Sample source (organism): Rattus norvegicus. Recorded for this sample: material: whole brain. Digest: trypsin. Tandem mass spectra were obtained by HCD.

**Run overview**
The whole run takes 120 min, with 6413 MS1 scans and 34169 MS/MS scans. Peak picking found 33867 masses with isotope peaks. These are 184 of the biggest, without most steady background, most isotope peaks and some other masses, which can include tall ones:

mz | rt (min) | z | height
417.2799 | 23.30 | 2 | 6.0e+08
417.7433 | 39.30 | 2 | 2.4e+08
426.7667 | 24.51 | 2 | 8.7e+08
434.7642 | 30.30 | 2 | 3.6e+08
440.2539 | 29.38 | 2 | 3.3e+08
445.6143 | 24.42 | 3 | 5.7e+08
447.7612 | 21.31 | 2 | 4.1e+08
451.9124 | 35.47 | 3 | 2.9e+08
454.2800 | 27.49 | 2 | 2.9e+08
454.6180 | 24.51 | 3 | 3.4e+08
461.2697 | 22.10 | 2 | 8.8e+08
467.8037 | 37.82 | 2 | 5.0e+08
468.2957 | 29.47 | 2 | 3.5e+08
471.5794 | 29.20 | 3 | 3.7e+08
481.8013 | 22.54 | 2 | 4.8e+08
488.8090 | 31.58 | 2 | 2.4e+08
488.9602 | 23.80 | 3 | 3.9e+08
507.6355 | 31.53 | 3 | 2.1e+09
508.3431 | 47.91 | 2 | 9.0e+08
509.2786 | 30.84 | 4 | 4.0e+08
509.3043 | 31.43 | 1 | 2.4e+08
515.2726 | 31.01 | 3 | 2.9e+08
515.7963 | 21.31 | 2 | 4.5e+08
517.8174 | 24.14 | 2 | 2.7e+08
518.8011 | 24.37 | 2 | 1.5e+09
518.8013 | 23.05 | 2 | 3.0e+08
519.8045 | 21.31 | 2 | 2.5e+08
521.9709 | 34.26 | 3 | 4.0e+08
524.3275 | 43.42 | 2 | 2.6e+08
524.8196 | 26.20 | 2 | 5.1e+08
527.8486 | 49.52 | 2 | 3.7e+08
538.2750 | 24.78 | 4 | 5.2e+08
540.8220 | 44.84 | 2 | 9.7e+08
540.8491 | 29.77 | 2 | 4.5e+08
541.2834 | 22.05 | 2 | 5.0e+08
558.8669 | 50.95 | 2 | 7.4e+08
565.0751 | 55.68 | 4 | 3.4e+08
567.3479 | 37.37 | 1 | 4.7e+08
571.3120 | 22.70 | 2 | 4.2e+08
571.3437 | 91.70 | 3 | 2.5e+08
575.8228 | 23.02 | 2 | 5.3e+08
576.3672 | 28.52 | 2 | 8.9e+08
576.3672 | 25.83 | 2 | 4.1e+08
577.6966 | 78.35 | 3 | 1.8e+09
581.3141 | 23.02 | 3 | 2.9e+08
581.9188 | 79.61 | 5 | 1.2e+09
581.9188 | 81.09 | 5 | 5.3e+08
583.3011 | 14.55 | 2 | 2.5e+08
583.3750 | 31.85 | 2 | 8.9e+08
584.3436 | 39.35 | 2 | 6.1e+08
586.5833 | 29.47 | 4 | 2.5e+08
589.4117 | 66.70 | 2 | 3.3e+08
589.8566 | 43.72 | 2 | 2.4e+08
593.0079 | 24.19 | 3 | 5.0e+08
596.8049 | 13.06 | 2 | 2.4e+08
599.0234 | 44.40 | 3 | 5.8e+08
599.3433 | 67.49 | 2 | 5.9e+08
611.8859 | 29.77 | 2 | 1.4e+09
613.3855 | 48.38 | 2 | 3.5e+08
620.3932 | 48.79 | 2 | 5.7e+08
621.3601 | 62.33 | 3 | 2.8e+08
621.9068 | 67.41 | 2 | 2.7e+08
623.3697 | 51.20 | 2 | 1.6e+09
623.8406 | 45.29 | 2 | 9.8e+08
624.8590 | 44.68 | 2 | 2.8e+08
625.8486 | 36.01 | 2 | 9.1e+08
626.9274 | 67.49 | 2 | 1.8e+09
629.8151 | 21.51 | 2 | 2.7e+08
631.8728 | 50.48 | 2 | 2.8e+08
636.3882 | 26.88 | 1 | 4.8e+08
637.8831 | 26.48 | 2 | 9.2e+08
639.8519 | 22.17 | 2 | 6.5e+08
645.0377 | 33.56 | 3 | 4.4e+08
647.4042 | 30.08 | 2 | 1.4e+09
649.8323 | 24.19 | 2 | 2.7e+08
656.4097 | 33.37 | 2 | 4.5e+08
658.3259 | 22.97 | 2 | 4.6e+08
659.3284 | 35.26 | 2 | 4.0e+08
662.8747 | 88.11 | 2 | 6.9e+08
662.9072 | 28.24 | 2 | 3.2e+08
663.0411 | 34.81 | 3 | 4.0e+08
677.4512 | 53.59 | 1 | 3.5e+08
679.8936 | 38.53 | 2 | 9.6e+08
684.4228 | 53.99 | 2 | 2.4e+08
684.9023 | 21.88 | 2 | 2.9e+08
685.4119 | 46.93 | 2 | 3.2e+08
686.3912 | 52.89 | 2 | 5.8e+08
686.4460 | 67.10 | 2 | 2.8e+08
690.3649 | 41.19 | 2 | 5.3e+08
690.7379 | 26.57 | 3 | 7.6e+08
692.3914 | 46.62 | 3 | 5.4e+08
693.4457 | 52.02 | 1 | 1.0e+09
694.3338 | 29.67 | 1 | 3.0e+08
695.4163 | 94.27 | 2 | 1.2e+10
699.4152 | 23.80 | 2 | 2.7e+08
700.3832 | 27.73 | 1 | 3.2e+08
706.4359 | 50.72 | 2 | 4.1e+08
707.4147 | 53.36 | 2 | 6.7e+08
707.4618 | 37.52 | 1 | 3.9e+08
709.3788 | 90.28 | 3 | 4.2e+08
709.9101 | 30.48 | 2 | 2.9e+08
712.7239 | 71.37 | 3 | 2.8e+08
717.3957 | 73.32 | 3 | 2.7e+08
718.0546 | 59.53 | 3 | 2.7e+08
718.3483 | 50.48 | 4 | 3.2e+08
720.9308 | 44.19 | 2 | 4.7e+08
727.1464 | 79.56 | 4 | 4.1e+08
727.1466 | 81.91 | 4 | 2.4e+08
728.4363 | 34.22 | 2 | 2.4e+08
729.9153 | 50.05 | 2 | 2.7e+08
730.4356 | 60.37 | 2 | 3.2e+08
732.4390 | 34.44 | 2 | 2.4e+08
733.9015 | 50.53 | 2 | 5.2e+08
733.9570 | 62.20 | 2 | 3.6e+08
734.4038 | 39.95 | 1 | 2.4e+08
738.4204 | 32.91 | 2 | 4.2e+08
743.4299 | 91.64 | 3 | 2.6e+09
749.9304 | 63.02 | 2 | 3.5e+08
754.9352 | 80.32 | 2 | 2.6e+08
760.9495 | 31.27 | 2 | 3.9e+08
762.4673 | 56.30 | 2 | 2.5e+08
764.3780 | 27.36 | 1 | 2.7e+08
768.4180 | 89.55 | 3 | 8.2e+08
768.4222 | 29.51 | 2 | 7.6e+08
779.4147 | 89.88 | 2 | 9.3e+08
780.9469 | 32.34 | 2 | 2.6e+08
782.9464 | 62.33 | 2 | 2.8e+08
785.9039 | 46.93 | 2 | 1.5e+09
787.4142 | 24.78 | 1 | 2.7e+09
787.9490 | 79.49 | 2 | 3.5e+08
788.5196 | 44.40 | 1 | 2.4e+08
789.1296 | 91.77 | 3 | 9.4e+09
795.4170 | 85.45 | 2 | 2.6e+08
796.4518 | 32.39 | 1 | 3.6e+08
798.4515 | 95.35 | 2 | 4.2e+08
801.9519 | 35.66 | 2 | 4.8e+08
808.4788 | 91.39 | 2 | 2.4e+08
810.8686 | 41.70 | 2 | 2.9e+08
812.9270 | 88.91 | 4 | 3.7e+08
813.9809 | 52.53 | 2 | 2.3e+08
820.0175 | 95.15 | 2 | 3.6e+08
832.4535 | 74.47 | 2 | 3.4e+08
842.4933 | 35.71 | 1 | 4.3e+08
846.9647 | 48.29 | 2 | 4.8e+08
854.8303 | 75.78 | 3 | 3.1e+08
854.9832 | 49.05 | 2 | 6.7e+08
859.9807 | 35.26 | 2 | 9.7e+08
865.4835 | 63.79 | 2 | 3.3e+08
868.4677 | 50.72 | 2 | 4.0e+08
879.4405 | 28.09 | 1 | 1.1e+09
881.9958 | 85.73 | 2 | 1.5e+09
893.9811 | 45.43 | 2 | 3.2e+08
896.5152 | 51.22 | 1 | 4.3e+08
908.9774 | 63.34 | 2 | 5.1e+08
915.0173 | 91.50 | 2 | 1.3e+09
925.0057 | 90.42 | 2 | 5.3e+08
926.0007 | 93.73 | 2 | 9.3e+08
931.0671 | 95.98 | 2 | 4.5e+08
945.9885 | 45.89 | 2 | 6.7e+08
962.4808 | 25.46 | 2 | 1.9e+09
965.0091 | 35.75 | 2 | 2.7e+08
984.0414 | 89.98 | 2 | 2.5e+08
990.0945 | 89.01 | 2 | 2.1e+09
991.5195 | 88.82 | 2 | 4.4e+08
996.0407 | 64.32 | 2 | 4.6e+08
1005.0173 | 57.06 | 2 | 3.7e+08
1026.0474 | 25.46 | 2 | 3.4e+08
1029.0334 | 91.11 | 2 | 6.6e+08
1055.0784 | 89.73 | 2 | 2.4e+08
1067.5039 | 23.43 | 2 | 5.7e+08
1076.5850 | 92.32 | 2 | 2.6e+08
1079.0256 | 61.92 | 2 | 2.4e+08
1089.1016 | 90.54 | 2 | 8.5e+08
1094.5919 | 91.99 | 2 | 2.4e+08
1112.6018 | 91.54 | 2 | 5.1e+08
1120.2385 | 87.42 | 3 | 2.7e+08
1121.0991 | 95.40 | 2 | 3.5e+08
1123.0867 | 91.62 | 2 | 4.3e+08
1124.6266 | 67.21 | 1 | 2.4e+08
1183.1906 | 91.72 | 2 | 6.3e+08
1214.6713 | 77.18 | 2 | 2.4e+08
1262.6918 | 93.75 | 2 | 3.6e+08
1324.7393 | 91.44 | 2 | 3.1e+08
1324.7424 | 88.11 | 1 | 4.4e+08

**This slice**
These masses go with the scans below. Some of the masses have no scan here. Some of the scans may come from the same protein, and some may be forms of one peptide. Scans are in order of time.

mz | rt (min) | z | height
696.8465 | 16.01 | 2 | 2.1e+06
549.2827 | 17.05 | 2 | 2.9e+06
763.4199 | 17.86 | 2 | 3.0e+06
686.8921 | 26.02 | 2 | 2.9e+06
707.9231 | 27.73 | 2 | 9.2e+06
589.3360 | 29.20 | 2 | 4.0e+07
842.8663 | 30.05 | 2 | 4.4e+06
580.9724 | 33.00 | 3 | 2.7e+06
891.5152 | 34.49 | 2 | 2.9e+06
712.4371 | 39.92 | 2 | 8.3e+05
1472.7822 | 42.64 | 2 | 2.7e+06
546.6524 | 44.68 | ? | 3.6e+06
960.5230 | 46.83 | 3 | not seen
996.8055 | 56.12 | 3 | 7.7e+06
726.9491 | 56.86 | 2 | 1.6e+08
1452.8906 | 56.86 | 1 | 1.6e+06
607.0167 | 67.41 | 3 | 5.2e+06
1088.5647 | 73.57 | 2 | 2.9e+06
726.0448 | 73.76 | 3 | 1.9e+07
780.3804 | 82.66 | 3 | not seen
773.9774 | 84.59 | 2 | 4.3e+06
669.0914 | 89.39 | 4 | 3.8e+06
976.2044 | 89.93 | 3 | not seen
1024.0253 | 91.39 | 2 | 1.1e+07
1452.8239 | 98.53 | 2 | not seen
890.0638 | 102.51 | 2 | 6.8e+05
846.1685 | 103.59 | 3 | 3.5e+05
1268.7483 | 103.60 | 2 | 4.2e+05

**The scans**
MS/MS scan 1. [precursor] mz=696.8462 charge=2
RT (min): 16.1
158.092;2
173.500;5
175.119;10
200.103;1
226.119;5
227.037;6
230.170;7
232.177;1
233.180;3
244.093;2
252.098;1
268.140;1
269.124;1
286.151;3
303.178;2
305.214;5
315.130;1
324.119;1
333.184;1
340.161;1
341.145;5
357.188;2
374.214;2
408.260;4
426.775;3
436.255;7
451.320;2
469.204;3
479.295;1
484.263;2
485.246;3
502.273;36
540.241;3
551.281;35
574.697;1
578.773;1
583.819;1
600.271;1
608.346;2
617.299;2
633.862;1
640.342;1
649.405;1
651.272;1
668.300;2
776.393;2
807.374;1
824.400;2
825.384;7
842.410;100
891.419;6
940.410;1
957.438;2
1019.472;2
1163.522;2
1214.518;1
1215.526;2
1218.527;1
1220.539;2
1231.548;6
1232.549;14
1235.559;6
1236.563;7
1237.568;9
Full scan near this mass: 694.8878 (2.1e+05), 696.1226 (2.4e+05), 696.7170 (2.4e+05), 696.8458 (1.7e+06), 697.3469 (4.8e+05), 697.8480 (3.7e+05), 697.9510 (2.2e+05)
Peptide: (tmtpro)-MDPQDQAQR (almost certain, 99%)
From: Engulfment and cell motility 1 (Elmo1, G8CYZ7)
Peak annotations: 175.119 [y1], 303.178 [y2], 374.214 [y3], 502.273 [y4], 617.299 [y5], 842.410 [y7], 957.438 [y8], 436.255 [b1], 551.281 [b2], 776.393 [b4], 891.419 [b5], 1019.472 [b6], 158.092 [y1-17], 286.151 [y2-17], 357.188 [y3-17], 484.263 [y4-18], 485.246 [y4-17], 600.271 [y5-17], 824.400 [y7-18], 825.384 [y7-17], 940.410 [y8-17], 408.260 [a1], 200.103 [QA internal], 226.119 [PQ internal], 244.093 [QD internal], 315.130 [DQA internal], 341.145 [DPQ internal], 469.204 [PQDQ internal], 540.241 [PQDQA internal], 668.300 [PQDQAQ internal], 305.214 [tag ion]

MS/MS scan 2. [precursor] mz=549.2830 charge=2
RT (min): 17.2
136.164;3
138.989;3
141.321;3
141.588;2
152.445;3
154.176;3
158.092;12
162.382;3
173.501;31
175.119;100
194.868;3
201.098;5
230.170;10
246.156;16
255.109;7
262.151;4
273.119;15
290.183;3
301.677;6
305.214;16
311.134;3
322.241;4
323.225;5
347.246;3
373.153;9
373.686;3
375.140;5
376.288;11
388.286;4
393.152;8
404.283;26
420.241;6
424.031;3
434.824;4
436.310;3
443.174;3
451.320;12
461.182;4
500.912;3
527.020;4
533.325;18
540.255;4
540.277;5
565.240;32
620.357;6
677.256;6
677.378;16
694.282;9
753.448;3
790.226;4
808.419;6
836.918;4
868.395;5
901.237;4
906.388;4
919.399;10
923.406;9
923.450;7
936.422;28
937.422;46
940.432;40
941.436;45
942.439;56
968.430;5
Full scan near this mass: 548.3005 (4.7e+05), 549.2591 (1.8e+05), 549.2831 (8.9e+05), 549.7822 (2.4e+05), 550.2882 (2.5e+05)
Peptide: (tmtpro)-VESGMDR (almost certain, 98%)
From: Afadin (Afdn, O35889)
Peak annotations: 175.119 [y1], 565.240 [y5], 694.282 [y6], 404.283 [b1], 533.325 [b2], 620.357 [b3], 677.378 [b4], 808.419 [b5], 923.450 [b6], 158.092 [y1-17], 273.119 [y2-17], 461.182 [y4-17], 677.256 [y6-17], 376.288 [a1], 540.277 [prec-18^2], 305.214 [tag ion]

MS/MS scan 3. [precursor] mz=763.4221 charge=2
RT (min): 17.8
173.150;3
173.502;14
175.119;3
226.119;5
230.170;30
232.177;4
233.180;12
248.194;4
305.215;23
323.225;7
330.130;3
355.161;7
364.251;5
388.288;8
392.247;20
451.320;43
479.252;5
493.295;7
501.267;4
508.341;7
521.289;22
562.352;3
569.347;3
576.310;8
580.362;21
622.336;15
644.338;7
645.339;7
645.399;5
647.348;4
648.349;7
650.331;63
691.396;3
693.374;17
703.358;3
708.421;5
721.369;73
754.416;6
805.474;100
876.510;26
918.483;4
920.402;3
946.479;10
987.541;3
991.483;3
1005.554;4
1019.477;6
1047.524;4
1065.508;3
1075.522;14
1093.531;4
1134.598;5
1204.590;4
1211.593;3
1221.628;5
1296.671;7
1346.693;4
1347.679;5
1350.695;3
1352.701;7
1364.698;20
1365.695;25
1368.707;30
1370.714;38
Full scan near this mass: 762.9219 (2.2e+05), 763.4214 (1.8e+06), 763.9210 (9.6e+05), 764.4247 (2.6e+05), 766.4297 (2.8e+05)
Peptide: (tmtpro)-SEEAPQEK(tmtpro) (almost certain, 99%)
From: Regulating synaptic membrane exocytosis protein 2 (Rims2, Q9JIS1)
Peak annotations: 451.320 [y1], 580.362 [y2], 708.421 [y3], 805.474 [y4], 876.510 [y5], 1005.554 [y6], 1134.598 [y7], 392.247 [b1], 521.289 [b2], 650.331 [b3], 721.369 [b4], 946.479 [b6], 1075.522 [b7], 562.352 [y2-18], 691.396 [y3-17], 987.541 [y6-18], 703.358 [b4-18], 364.251 [a1], 493.295 [a2], 622.336 [a3], 693.374 [a4], 918.483 [a6], 1047.524 [a7], 754.416 [prec-18^2], 226.119 [PQ internal], 330.130 [EEA internal], 355.161 [PQE internal], 305.215 [tag ion]

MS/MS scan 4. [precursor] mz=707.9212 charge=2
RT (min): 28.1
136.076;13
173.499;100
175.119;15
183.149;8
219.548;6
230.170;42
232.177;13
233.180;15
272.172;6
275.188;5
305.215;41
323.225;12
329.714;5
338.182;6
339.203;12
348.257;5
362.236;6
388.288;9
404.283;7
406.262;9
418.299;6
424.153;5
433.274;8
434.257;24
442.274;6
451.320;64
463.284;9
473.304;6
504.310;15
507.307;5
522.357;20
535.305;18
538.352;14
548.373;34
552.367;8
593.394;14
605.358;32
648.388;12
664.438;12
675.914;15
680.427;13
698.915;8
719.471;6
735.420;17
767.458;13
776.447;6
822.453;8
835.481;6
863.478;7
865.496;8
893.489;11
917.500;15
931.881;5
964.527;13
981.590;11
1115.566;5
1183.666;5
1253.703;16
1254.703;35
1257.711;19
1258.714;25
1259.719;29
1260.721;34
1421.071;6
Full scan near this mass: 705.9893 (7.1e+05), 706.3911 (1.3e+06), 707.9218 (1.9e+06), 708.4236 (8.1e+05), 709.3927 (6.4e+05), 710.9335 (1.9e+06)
Peptide: (tmtpro)-ETLSSAAK(tmtpro) (almost certain, 99%)
From: Echinoderm microtubule-associated protein-like 4 (Eml4, A0A0G2K2Z0)
Peak annotations: 451.320 [y1], 522.357 [y2], 593.394 [y3], 680.427 [y4], 767.458 [y5], 981.590 [y7], 434.257 [b1], 535.305 [b2], 648.388 [b3], 735.420 [b4], 822.453 [b5], 893.489 [b6], 964.527 [b7], 406.262 [a1], 507.307 [a2], 865.496 [a6], 698.915 [prec-18^2], 305.215 [tag ion]

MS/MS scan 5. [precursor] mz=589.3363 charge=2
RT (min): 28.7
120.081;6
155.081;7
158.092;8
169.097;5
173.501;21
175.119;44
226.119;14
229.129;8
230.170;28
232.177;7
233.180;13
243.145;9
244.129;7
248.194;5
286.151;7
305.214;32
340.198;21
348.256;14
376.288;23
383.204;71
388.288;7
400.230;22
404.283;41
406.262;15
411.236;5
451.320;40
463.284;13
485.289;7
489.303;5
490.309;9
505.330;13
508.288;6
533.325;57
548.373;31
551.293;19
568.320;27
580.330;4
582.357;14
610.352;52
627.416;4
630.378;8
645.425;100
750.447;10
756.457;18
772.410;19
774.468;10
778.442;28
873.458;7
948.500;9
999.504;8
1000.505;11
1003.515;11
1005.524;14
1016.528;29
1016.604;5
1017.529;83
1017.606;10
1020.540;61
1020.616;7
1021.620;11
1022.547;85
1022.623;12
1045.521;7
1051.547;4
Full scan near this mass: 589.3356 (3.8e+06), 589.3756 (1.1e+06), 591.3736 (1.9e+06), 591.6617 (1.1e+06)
Peptide: (tmtpro)-TGFPAPGAR (almost certain, 99%)
From: Neurocan core protein (Ncan, P55067)
Peak annotations: 175.119 [y1], 400.230 [y4], 568.320 [y6], 772.410 [y8], 406.262 [b1], 463.284 [b2], 610.352 [b3], 778.442 [b5], 158.092 [y1-17], 229.129 [y2-17], 286.151 [y3-17], 383.204 [y4-17], 551.293 [y6-17], 582.357 [a3], 750.447 [a5], 580.330 [prec-18^2], 226.119 [APG internal], 120.081 [Imm-F], 305.214 [tag ion]

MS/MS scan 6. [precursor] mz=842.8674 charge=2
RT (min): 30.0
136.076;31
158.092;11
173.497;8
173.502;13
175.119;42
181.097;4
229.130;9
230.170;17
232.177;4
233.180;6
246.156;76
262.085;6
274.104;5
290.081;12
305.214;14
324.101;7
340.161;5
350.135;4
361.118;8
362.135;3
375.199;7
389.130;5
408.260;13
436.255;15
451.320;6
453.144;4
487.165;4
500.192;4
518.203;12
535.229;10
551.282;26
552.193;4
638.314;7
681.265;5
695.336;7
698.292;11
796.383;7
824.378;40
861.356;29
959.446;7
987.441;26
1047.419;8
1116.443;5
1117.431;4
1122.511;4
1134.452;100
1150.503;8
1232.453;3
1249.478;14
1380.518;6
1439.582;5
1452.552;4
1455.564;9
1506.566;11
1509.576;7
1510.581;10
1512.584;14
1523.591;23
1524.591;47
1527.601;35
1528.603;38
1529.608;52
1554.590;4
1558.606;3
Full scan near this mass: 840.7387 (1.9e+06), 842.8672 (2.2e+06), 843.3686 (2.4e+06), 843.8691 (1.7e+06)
Peptide: (tmtpro)-MDSGEYYC(cam)EAR (almost certain, 99%)
From: Junctional adhesion molecule B (Jam2, Q3MHC0)
Peak annotations: 175.119 [y1], 246.156 [y2], 375.199 [y3], 535.229 [y4], 698.292 [y5], 861.356 [y6], 1047.419 [y8], 1134.452 [y9], 1249.478 [y10], 436.255 [b1], 551.282 [b2], 638.314 [b3], 695.336 [b4], 824.378 [b5], 987.441 [b6], 1150.503 [b7], 1439.582 [b9], 158.092 [y1-17], 229.130 [y2-17], 518.203 [y4-17], 681.265 [y5-17], 1116.443 [y9-18], 1117.431 [y9-17], 1232.453 [y10-17], 408.260 [a1], 796.383 [a5], 959.446 [a6], 1122.511 [a7], 262.085 [C(cam)E-28 internal], 274.104 [SGE internal], 290.081 [C(cam)E internal], 324.101 [YC(cam) internal], 350.135 [GEY internal], 361.118 [C(cam)EA internal], 389.130 [DSGE internal], 453.144 [YC(cam)E internal], 487.165 [YYC(cam) internal], 136.076 [Imm-Y], 305.214 [tag ion]

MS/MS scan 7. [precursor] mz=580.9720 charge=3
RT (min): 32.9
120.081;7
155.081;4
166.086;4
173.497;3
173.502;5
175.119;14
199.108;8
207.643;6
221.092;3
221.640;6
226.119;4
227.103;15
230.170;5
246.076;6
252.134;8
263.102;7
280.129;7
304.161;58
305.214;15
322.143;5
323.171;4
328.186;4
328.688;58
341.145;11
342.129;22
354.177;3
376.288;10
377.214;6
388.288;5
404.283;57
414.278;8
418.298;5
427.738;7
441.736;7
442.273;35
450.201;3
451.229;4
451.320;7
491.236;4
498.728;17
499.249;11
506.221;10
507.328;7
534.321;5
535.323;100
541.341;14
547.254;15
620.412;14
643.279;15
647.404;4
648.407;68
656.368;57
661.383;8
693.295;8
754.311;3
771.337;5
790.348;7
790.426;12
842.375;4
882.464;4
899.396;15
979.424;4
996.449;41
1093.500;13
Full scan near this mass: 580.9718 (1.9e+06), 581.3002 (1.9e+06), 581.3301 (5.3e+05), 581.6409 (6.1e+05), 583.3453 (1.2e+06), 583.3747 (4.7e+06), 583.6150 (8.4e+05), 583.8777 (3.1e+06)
Peptide: (tmtpro)-VMLPPGAQHSDER (almost certain, 99%)
From: Afadin (Afdn, O35889)
Peak annotations: 175.119 [y1], 304.161 [y2], 506.221 [y4], 643.279 [y5], 322.143 [y5^2], 771.337 [y6], 842.375 [y7], 899.396 [y8], 450.201 [y8^2], 996.449 [y9], 498.728 [y9^2], 1093.500 [y10], 547.254 [y10^2], 404.283 [b1], 535.323 [b2], 648.407 [b3], 754.311 [y6-17], 979.424 [y9-17], 376.288 [a1], 507.328 [a2], 620.412 [a3], 155.081 [PG internal], 226.119 [PGA internal], 252.134 [PPG internal], 323.171 [PPGA internal], 354.177 [PGAQ internal], 451.229 [PPGAQ internal], 491.236 [PGAQH internal], 305.214 [tag ion]

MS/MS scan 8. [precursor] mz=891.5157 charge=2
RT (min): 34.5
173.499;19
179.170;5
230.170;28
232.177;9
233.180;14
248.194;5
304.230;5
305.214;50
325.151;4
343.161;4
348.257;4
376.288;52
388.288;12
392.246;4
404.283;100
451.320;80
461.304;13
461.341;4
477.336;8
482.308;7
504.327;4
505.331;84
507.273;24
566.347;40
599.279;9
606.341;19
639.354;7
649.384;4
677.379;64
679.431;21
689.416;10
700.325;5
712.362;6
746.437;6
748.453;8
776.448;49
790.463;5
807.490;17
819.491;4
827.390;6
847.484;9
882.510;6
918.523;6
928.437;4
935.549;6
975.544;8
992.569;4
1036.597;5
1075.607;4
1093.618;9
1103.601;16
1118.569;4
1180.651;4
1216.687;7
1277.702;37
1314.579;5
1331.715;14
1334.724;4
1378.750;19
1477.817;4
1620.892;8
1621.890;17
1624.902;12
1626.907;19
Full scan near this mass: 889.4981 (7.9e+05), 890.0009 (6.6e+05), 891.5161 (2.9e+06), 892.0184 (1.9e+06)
Peptide: (tmtpro)-VTPSGTQQIDK(tmtpro) (almost certain, 99%)
From: SCY1-like protein 2 (Scyl2, A0A0G2JVC2)
Peak annotations: 451.320 [y1], 566.347 [y2], 679.431 [y3], 807.490 [y4], 935.549 [y5], 1036.597 [y6], 1093.618 [y7], 1180.651 [y8], 1277.702 [y9], 639.354 [y9^2], 1378.750 [y10], 404.283 [b1], 505.331 [b2], 689.416 [b4], 746.437 [b5], 847.484 [b6], 975.544 [b7], 1103.601 [b8], 1216.687 [b9], 1331.715 [b10], 790.463 [y4-17], 918.523 [y5-17], 1075.607 [y7-18], 376.288 [a1], 477.336 [a2], 819.491 [a6], 882.510 [prec-18^2], 343.161 [TPSG internal], 599.279 [PSGTQQ internal], 305.214 [tag ion]

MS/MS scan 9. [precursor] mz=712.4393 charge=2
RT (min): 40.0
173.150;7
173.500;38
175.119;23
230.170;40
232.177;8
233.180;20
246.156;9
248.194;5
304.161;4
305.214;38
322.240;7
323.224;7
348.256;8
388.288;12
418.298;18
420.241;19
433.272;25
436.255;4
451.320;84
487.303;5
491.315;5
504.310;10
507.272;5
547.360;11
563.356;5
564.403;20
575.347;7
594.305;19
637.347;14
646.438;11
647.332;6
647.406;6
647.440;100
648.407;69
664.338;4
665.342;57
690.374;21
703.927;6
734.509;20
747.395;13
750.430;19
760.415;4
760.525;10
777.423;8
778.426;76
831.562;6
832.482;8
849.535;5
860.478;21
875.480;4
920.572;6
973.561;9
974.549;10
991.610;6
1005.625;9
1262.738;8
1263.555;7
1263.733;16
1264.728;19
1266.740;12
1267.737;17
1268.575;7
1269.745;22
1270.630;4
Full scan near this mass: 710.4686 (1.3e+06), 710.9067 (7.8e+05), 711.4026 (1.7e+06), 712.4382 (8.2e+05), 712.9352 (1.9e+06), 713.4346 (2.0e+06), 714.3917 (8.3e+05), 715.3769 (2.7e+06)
Peptide: (tmtpro)-QAADGIIK(tmtpro) (almost certain, 99%)
From: Intraflagellar transport 74 homolog (Chlamydomonas) (Ift74, F7FIM8)
Peak annotations: 451.320 [y1], 564.403 [y2], 734.509 [y4], 849.535 [y5], 920.572 [y6], 991.610 [y7], 433.272 [b1], 504.310 [b2], 575.347 [b3], 690.374 [b4], 747.395 [b5], 860.478 [b6], 973.561 [b7], 487.303 [y7-18^2], 832.482 [a6], 703.927 [prec-17^2], 305.214 [tag ion]
Probably mixed in: (tmtpro)-DSSALPVK(tmtpro), charge 2, m/z 712.93; its peaks: 507.272 [b2], 594.305 [b3], 647.440 [y3], 665.342 [b4], 760.525 [y4], 778.426 [b5], 831.562 [y5], 875.480 [b6], 974.549 [b7], 1005.625 [y7]

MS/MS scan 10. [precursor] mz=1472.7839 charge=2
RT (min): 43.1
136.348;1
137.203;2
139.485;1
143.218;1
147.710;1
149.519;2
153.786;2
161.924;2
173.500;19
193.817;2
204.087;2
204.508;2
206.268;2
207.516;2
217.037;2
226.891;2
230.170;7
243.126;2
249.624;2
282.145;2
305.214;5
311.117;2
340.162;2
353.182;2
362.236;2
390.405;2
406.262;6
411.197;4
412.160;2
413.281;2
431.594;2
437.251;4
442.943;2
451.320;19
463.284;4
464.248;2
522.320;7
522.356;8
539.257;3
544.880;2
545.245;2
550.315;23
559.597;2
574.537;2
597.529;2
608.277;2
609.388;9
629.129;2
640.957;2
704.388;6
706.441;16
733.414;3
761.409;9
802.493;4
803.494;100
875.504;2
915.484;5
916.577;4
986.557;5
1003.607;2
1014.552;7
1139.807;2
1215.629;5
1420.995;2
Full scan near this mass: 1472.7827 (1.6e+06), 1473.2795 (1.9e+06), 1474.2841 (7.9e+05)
Peptide: (tmtpro)-TGSPGGPGVGGSPGGGAAGASTSLPPSAK(tmtpro) (almost certain, 99%)
From: Cytoplasmic dynein 1 light intermediate chain 1 (Dync1li1, Q9QXU8)
Peak annotations: 451.320 [y1], 522.356 [y2], 609.388 [y3], 706.441 [y4], 803.494 [y5], 916.577 [y6], 1003.607 [y7], 406.262 [b1], 463.284 [b2], 550.315 [b3], 704.388 [b5], 761.409 [b6], 915.484 [b8], 1014.552 [b9], 1215.629 [b12], 522.320 [a3], 733.414 [a6], 986.557 [a9], 282.145 [PPS internal], 340.162 [PGGGA internal], 353.182 [PPSA internal], 411.197 [PGGGAA internal], 305.214 [tag ion]

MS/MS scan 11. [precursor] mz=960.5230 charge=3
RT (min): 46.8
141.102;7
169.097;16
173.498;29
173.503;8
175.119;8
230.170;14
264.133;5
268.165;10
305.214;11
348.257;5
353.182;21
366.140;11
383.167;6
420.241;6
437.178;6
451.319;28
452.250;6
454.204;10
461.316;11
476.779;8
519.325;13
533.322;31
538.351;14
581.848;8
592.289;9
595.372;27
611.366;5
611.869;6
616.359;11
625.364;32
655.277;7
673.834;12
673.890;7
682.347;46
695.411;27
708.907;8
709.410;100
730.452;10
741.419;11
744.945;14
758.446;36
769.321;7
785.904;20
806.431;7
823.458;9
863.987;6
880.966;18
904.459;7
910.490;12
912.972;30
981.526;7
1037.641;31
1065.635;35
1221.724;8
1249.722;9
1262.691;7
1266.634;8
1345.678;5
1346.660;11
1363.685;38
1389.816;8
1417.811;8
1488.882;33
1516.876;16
Peptide: (tmtpro)-RPAEPPLPSPAVPGGGNASNNGSK(tmtpro) (almost certain, 99%)
From: Ribonucleoprotein PTB-binding 1 (Raver1, Q5XI28)
Peak annotations: 451.319 [y1], 538.351 [y2], 595.372 [y3], 709.410 [y4], 823.458 [y5], 910.490 [y6], 981.526 [y7], 1266.634 [y11], 1363.685 [y12], 682.347 [y12^2], 461.316 [b1], 758.446 [b4], 476.779 [b6^2], 1065.635 [b7], 533.322 [b7^2], 581.848 [b8^2], 1249.722 [b9], 625.364 [b9^2], 673.890 [b10^2], 1417.811 [b11], 1516.876 [b12], 806.431 [y5-17], 1345.678 [y12-18], 1346.660 [y12-17], 673.834 [y12-17^2], 741.419 [b4-17], 616.359 [b9-18^2], 730.452 [a4], 1037.641 [a7], 1221.724 [a9], 1389.816 [a11], 1488.882 [a12], 141.102 [PA-28 internal], 169.097 [PA internal], 268.165 [PAV internal], 353.182 [PSPA internal], 383.167 [PGGGN internal], 452.250 [PSPAV internal], 454.204 [PGGGNA internal], 305.214 [tag ion]

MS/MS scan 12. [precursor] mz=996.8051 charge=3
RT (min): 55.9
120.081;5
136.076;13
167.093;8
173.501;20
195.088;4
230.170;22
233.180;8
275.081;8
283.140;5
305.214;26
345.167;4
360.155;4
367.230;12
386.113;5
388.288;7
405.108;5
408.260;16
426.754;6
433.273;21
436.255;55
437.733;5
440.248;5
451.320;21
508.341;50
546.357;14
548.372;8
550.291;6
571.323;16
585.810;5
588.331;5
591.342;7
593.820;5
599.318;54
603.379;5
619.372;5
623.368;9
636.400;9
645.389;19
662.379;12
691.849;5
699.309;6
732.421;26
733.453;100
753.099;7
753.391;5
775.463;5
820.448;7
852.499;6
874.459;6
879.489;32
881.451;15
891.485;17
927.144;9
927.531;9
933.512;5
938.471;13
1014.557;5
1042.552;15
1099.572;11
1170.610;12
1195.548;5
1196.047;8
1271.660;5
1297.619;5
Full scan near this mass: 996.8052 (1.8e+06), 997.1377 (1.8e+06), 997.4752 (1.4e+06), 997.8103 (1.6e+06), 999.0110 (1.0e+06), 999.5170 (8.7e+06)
Peptide: (tmtpro)-MYPGQGPFDTC(cam)EDC(cam)VGHPQGK(tmtpro) (almost certain, 99%)
From: Disks large-associated protein 3 (Dlgap3, P97838)
Peak annotations: 451.320 [y1], 508.341 [y2], 636.400 [y3], 733.453 [y4], 367.230 [y4^2], 927.531 [y6], 593.820 [y8^2], 1195.548 [y19^2], 436.255 [b1], 599.318 [b2], 753.391 [b4], 881.451 [b5], 938.471 [b6], 1297.619 [b9], 619.372 [y3-17], 408.260 [a1], 571.323 [a2], 167.093 [GH-28 internal], 195.088 [GH internal], 283.140 [PGQ internal], 360.155 [PFD internal], 405.108 [C(cam)ED internal], 120.081 [Imm-F], 136.076 [Imm-Y], 305.214 [tag ion], 1196.047 [y19^2 isotope]

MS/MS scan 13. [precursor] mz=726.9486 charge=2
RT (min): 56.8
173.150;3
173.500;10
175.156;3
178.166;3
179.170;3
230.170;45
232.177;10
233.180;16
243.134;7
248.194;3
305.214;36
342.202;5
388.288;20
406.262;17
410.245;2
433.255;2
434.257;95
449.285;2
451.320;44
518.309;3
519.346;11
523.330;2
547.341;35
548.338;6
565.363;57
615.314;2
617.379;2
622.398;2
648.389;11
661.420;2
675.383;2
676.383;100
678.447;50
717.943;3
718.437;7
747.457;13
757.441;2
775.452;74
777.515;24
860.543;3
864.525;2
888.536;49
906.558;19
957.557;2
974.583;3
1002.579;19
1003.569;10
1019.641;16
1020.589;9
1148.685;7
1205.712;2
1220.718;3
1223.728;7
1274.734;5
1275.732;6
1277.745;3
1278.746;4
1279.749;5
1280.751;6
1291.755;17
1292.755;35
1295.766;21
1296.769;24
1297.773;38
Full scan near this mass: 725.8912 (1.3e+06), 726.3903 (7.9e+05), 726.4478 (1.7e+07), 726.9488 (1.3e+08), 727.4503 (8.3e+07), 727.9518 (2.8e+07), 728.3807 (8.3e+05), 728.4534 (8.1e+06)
Peptide: (tmtpro)-EIEVLNK(tmtpro) (almost certain, 99%)
From: Obg-like ATPase 1 (Ola1, A0JPJ7)
Peak annotations: 451.320 [y1], 565.363 [y2], 678.447 [y3], 777.515 [y4], 906.558 [y5], 1019.641 [y6], 434.257 [b1], 547.341 [b2], 676.383 [b3], 775.452 [b4], 888.536 [b5], 1002.579 [b6], 548.338 [y2-17], 661.420 [y3-17], 757.441 [b4-18], 406.262 [a1], 519.346 [a2], 648.389 [a3], 747.457 [a4], 860.543 [a5], 974.583 [a6], 717.943 [prec-18^2], 718.437 [prec-17^2], 243.134 [IE internal], 342.202 [IEV internal], 305.214 [tag ion]

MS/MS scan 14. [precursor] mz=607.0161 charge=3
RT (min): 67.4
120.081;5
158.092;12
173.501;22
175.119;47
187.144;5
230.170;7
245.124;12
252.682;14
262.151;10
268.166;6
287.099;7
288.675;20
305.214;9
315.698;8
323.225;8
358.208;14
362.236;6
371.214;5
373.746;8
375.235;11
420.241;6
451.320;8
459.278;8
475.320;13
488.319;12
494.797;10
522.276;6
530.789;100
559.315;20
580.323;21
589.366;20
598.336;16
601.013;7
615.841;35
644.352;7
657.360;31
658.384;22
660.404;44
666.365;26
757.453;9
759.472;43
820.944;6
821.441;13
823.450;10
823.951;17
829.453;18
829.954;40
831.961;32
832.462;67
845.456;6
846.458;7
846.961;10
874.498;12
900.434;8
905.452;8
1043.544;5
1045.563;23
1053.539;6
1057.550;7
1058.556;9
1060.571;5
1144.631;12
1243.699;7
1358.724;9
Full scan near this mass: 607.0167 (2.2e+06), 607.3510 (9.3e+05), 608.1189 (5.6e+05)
Peptide: (tmtpro)-RDVVGNDVATILSR (almost certain, 99%)
From: Wiskott-Aldrich syndrome protein family member (Wasf2, Q5FWU0)
Peak annotations: 175.119 [y1], 262.151 [y2], 375.235 [y3], 488.319 [y4], 589.366 [y5], 660.404 [y6], 759.472 [y7], 874.498 [y8], 1045.563 [y10], 1144.631 [y11], 1243.699 [y12], 1358.724 [y13], 288.675 [b2^2], 1060.571 [b7], 530.789 [b7^2], 580.323 [b8^2], 615.841 [b9^2], 666.365 [b10^2], 158.092 [y1-17], 245.124 [y2-17], 358.208 [y3-17], 559.315 [b2-17], 658.384 [b3-17], 757.453 [b4-17], 1043.544 [b7-17], 522.276 [b7-17^2], 657.360 [b10-18^2], 601.013 [prec-18^3], 287.099 [GND internal], 305.214 [tag ion]

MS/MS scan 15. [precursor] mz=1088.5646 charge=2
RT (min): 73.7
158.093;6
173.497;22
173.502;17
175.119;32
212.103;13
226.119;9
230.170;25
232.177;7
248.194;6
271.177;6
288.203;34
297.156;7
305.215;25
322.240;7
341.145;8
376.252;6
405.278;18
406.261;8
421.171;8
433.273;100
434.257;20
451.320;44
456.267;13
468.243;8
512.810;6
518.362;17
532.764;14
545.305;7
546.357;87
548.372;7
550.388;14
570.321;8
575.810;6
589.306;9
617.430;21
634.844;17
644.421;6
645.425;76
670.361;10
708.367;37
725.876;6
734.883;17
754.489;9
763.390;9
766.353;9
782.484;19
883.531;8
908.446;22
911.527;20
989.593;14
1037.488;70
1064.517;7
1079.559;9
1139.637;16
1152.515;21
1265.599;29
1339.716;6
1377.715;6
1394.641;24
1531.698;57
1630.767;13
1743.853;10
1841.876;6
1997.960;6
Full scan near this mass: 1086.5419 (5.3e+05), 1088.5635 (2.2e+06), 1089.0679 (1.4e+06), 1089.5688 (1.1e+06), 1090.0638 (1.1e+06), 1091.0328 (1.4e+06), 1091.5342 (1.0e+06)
Peptide: (tmtpro)-QLVHELDEAEYQEIR (almost certain, 99%)
From: Proteasome activator complex subunit 1 (Psme1, Q63797)
Peak annotations: 175.119 [y1], 288.203 [y2], 545.305 [y4], 708.367 [y5], 908.446 [y7], 1037.488 [y8], 1152.515 [y9], 1265.599 [y10], 1394.641 [y11], 1531.698 [y12], 766.353 [y12^2], 1630.767 [y13], 1743.853 [y14], 433.273 [b1], 546.357 [b2], 645.425 [b3], 782.484 [b4], 911.527 [b5], 1139.637 [b7], 570.321 [b7^2], 634.844 [b8^2], 1339.716 [b9], 670.361 [b9^2], 734.883 [b10^2], 158.093 [y1-17], 271.177 [y2-17], 725.876 [b10-18^2], 405.278 [a1], 518.362 [a2], 617.430 [a3], 754.489 [a4], 883.531 [a5], 1079.559 [prec-18^2], 421.171 [EYQ internal], 305.215 [tag ion]

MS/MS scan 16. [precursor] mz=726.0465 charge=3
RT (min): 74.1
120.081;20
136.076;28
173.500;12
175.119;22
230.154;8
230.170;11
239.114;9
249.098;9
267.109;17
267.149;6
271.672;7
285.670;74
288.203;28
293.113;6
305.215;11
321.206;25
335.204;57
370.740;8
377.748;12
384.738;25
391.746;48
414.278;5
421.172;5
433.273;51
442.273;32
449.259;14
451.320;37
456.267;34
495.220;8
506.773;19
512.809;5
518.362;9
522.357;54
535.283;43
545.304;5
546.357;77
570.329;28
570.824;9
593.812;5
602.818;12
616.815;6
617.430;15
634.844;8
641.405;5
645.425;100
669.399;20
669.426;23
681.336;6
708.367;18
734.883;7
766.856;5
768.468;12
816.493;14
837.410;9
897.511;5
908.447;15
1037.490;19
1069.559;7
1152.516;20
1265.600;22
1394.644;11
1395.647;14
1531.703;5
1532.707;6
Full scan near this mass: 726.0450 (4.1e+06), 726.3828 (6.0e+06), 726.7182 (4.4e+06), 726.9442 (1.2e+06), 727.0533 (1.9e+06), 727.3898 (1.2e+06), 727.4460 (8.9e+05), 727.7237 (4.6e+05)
The same neutral mass as scan 15, in a different charge state and at about the same time. Shared peaks include scan 15's y4, y5, y7, y8, y9, y10, y11 and y12.
Peptide: (tmtpro)-QLVHELDEAEYQEIR (almost certain, 99%)
From: Proteasome activator complex subunit 1 (Psme1, Q63797)
Peak annotations: 175.119 [y1], 288.203 [y2], 545.304 [y4], 708.367 [y5], 837.410 [y6], 908.447 [y7], 1037.490 [y8], 1152.516 [y9], 1265.600 [y10], 1394.644 [y11], 1531.703 [y12], 433.273 [b1], 546.357 [b2], 645.425 [b3], 391.746 [b4^2], 456.267 [b5^2], 512.809 [b6^2], 634.844 [b8^2], 734.883 [b10^2], 518.362 [a2], 617.430 [a3], 239.114 [HE-28 internal], 249.098 [HE-18 internal], 267.109 [HE internal], 293.113 [EY internal], 421.172 [EYQ internal], 495.220 [HELD internal], 136.076 [Imm-Y], 305.215 [tag ion], 1395.647 [y11 isotope], 1532.707 [y12 isotope]

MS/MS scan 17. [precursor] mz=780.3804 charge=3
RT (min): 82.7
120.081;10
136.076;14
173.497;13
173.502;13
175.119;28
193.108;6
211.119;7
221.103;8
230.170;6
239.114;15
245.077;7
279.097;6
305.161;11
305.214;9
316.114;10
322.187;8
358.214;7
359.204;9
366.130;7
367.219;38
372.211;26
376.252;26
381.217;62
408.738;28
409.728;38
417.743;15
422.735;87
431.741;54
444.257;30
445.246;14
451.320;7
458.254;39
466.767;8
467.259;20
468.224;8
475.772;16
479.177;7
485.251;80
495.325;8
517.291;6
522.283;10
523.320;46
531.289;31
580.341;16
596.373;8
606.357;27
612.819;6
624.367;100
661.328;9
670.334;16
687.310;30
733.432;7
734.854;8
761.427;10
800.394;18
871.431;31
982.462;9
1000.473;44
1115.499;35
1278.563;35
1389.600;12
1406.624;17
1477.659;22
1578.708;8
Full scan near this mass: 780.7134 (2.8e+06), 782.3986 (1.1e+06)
Peptide: (tmtpro)-AFTHTAQYDEAISDYFR (almost certain, 99%)
From: Bifunctional purine biosynthesis protein ATIC (Atic, O35567)
Peak annotations: 175.119 [y1], 322.187 [y2], 485.251 [y3], 687.310 [y5], 800.394 [y6], 871.431 [y7], 1000.473 [y8], 1115.499 [y9], 1278.563 [y10], 1406.624 [y11], 1477.659 [y12], 1578.708 [y13], 376.252 [b1], 523.320 [b2], 624.367 [b3], 761.427 [b4], 381.217 [b4^2], 431.741 [b5^2], 467.259 [b6^2], 531.289 [b7^2], 612.819 [b8^2], 670.334 [b9^2], 734.854 [b10^2], 305.161 [y2-17], 468.224 [y3-17], 1389.600 [y11-17], 606.357 [b3-18], 372.211 [b4-18^2], 422.735 [b5-18^2], 458.254 [b6-18^2], 522.283 [b7-18^2], 661.328 [b9-18^2], 495.325 [a2], 596.373 [a3], 733.432 [a4], 211.119 [TH-28 internal], 221.103 [TH-18 internal], 239.114 [TH internal], 245.077 [DE internal], 279.097 [YD internal], 316.114 [DEA internal], 366.130 [SDY internal], 479.177 [YDEA internal], 120.081 [Imm-F], 136.076 [Imm-Y], 305.214 [tag ion]

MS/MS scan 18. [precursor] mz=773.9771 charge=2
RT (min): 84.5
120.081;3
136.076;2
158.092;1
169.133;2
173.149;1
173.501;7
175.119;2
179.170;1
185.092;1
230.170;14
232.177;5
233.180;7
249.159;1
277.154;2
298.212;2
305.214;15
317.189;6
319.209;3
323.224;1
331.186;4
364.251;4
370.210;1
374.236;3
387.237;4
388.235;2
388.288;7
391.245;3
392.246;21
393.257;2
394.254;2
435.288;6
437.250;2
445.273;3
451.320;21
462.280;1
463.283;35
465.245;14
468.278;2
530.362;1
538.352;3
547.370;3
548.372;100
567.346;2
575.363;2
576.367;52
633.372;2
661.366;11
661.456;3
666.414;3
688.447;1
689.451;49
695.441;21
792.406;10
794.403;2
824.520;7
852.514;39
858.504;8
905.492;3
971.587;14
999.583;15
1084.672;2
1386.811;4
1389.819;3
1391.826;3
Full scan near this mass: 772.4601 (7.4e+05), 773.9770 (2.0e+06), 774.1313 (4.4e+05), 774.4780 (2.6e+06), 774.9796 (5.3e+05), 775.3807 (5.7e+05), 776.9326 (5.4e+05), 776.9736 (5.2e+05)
Peptide: (tmtpro)-SAILYFPK(tmtpro) (almost certain, 99%)
From: Alpha-1-antiproteinase (Serpina1, P17475)
Peak annotations: 451.320 [y1], 548.372 [y2], 695.441 [y3], 858.504 [y4], 971.587 [y5], 1084.672 [y6], 392.246 [b1], 463.283 [b2], 576.367 [b3], 689.451 [b4], 852.514 [b5], 999.583 [b6], 530.362 [y2-18], 445.273 [b2-18], 364.251 [a1], 435.288 [a2], 661.456 [a4], 824.520 [a5], 249.159 [LY-28 internal], 277.154 [LY internal], 298.212 [AIL internal], 120.081 [Imm-F], 136.076 [Imm-Y], 305.214 [tag ion]

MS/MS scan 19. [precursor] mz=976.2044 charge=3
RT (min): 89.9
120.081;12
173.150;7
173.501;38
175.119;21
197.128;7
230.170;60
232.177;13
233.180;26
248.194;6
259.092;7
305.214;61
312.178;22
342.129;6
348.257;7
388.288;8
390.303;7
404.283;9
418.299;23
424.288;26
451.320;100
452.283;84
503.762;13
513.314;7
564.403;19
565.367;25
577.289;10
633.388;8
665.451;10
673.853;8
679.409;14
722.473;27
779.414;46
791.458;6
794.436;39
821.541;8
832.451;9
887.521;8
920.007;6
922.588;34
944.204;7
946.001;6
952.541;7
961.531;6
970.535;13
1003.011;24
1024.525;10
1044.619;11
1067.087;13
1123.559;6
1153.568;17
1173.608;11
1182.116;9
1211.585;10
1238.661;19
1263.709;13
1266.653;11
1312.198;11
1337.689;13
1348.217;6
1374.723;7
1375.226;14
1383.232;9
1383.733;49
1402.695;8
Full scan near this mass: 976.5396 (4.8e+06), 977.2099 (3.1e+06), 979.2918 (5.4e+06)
Peptide: (tmtpro)-FLNDTEELAVARPEDTVGTLK(tmtpro) (almost certain, 99%)
From: Transmembrane and ubiquitin-like domain-containing protein 2 (Tmub2, Q4FZV7)
Peak annotations: 451.320 [y1], 564.403 [y2], 665.451 [y3], 722.473 [y4], 821.541 [y5], 922.588 [y6], 1263.709 [y9], 887.521 [y14^2], 1067.087 [y17^2], 452.283 [b1], 565.367 [b2], 679.409 [b3], 794.436 [b4], 1024.525 [b6], 1153.568 [b7], 1266.653 [b8], 1337.689 [b9], 832.451 [b12^2], 1003.011 [b15^2], 1182.116 [b19^2], 424.288 [a1], 1238.661 [a8], 970.535 [prec-17^3], 259.092 [EE internal], 342.129 [PED internal], 120.081 [Imm-F], 305.214 [tag ion]

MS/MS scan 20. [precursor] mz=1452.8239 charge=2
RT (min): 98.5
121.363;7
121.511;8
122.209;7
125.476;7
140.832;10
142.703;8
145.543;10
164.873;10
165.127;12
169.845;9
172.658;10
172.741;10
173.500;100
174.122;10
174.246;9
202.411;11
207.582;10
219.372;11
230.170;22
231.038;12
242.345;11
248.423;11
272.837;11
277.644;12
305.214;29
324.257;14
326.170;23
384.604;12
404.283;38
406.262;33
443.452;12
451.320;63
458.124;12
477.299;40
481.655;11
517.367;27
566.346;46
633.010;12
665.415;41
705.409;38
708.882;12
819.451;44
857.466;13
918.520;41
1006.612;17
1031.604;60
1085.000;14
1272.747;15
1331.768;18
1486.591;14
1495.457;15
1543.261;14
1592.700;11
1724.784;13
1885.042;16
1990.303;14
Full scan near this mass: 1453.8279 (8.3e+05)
Peptide: (tmtpro)-TAIDNVLIQSDVPIDLLDVDK(tmtpro) (almost certain, 99%)
From: Bardet-Biedl syndrome 7 protein homolog (Bbs7, Q66H90)
Peak annotations: 451.320 [y1], 566.346 [y2], 665.415 [y3], 1006.612 [y6], 1331.768 [y9], 406.262 [b1], 477.299 [b2], 705.409 [b4], 819.451 [b5], 918.520 [b6], 1031.604 [b7], 1272.747 [b9], 326.170 [PID internal], 305.214 [tag ion]

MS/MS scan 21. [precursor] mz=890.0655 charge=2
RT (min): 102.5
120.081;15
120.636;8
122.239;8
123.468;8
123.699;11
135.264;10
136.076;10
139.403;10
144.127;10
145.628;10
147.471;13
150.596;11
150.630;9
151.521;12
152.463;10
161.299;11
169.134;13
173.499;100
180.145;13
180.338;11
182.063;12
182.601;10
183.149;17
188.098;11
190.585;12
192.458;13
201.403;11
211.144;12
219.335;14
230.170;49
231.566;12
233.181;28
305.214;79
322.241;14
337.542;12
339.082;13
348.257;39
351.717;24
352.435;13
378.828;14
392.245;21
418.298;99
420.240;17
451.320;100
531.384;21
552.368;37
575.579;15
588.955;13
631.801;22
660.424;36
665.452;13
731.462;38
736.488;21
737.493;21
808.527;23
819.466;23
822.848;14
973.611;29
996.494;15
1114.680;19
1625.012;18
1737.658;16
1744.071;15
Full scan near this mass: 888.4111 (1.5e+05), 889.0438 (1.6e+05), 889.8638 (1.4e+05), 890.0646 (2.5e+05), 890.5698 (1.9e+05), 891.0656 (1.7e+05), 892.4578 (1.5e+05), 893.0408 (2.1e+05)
Peptide: (tmtpro)-LLEALQAALTK(tmtpro) (almost certain, 99%)
From: Paladin (Pald1, D3ZCT5)
Peak annotations: 451.320 [y1], 552.368 [y2], 665.452 [y3], 736.488 [y4], 418.298 [b1], 531.384 [b2], 660.424 [b3], 731.462 [b4], 1114.680 [b8], 305.214 [tag ion]

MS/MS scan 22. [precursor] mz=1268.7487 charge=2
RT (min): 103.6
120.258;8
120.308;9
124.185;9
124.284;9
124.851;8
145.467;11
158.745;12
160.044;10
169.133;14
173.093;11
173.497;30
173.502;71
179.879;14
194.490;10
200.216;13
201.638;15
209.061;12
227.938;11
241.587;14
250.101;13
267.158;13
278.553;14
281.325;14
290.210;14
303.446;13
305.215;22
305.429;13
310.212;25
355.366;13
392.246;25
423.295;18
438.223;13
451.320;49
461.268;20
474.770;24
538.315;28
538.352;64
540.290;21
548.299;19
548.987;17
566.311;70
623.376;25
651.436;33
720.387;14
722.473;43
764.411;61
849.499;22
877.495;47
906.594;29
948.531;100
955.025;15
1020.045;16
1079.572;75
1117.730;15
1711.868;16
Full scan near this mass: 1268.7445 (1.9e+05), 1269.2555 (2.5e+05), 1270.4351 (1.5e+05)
Peptide: (tmtpro)-SSSPTIAMPVLLEALALSK(tmtpro) (almost certain, 99%)
From: Anaphase-promoting complex subunit 5 (Anapc5, A1L1K3)
Peak annotations: 451.320 [y1], 538.352 [y2], 651.436 [y3], 722.473 [y4], 906.594 [y6], 392.246 [b1], 566.311 [b3], 764.411 [b5], 877.495 [b6], 948.531 [b7], 1079.572 [b8], 461.268 [b2-18], 548.299 [b3-18], 538.315 [a3], 849.499 [a6], 310.212 [PVL internal], 423.295 [PVLL internal], 623.376 [PVLLEA internal], 305.215 [tag ion]

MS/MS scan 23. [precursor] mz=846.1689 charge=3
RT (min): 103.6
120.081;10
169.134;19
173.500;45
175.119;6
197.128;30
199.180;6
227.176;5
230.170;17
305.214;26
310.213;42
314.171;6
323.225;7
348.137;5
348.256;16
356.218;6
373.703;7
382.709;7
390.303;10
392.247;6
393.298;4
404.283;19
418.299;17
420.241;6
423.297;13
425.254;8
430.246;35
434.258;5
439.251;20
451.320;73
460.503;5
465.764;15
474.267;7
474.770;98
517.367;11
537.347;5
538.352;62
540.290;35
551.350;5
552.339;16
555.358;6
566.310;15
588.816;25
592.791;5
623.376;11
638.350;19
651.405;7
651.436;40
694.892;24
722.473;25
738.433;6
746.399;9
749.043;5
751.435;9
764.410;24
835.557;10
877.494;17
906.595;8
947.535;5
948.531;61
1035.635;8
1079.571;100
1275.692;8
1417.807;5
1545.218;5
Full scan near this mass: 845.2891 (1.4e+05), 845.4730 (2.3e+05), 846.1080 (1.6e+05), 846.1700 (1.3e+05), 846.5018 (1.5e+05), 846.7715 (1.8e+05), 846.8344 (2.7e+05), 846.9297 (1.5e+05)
Same neutral mass as scan 22, in a different charge state and at about the same time. Recurring here: scan 22's b6, b7, b8, y1, y2, y3, y4 and y6.
Peptide: (tmtpro)-SSSPTIAMPVLLEALALSK(tmtpro) (almost certain, 99%)
From: Anaphase-promoting complex subunit 5 (Anapc5, A1L1K3)
Peak annotations: 451.320 [y1], 538.352 [y2], 651.436 [y3], 722.473 [y4], 835.557 [y5], 906.595 [y6], 1035.635 [y7], 392.247 [b1], 566.310 [b3], 764.410 [b5], 877.494 [b6], 948.531 [b7], 1079.571 [b8], 1275.692 [b10], 746.399 [b5-18], 310.213 [PVL internal], 314.171 [LEA internal], 356.218 [LLE internal], 423.297 [PVLL internal], 552.339 [PVLLE internal], 623.376 [PVLLEA internal], 305.214 [tag ion]

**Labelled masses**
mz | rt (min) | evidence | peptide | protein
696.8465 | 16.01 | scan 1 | (tmtpro)-MDPQDQAQR | Elmo1
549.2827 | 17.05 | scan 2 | (tmtpro)-VESGMDR | Afdn
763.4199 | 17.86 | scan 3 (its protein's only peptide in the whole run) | (tmtpro)-SEEAPQEK(tmtpro) | Rims2 (rests on one peptide)
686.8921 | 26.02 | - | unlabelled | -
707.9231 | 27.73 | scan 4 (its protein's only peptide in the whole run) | (tmtpro)-ETLSSAAK(tmtpro) | Eml4 (rests on one peptide)
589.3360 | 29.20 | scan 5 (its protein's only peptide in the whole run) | (tmtpro)-TGFPAPGAR | Ncan (rests on one peptide)
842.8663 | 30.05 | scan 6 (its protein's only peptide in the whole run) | (tmtpro)-MDSGEYYC(cam)EAR | Jam2 (rests on one peptide)
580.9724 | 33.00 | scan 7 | (tmtpro)-VMLPPGAQHSDER | Afdn
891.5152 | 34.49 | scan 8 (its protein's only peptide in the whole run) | (tmtpro)-VTPSGTQQIDK(tmtpro) | Scyl2 (rests on one peptide)
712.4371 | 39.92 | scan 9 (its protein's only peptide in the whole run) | (tmtpro)-QAADGIIK(tmtpro) | Ift74 (rests on one peptide)
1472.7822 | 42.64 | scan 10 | (tmtpro)-TGSPGGPGVGGSPGGGAAGASTSLPPSAK(tmtpro) | Dync1li1
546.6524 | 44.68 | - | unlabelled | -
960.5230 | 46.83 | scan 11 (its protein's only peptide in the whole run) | (tmtpro)-RPAEPPLPSPAVPGGGNASNNGSK(tmtpro) | Raver1 (rests on one peptide)
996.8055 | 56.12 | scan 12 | (tmtpro)-MYPGQGPFDTC(cam)EDC(cam)VGHPQGK(tmtpro) | Dlgap3
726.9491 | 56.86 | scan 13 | (tmtpro)-EIEVLNK(tmtpro) | Ola1
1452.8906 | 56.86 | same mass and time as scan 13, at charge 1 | (tmtpro)-EIEVLNK(tmtpro) | Ola1
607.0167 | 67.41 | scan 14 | (tmtpro)-RDVVGNDVATILSR | Wasf2
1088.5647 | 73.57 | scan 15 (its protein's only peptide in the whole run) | (tmtpro)-QLVHELDEAEYQEIR | Psme1 (rests on one peptide)
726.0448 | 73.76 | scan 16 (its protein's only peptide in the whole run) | (tmtpro)-QLVHELDEAEYQEIR | Psme1 (rests on one peptide)
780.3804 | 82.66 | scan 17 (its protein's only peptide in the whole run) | (tmtpro)-AFTHTAQYDEAISDYFR | Atic (rests on one peptide)
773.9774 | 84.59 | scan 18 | (tmtpro)-SAILYFPK(tmtpro) | Serpina1
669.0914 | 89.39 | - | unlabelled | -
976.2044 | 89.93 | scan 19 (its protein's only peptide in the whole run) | (tmtpro)-FLNDTEELAVARPEDTVGTLK(tmtpro) | Tmub2 (rests on one peptide)
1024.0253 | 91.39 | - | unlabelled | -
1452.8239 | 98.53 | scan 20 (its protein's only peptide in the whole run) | (tmtpro)-TAIDNVLIQSDVPIDLLDVDK(tmtpro) | Bbs7 (rests on one peptide)
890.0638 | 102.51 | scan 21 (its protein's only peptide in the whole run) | (tmtpro)-LLEALQAALTK(tmtpro) | Pald1 (rests on one peptide)
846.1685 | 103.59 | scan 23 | (tmtpro)-SSSPTIAMPVLLEALALSK(tmtpro) | Anapc5
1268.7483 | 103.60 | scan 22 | (tmtpro)-SSSPTIAMPVLLEALALSK(tmtpro) | Anapc5

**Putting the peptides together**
- Scans 2 and 7: 2 peptides of Afadin (Afdn, O35889). These scans cover residues 300-312 and 1299-1305 of its 1829 residues.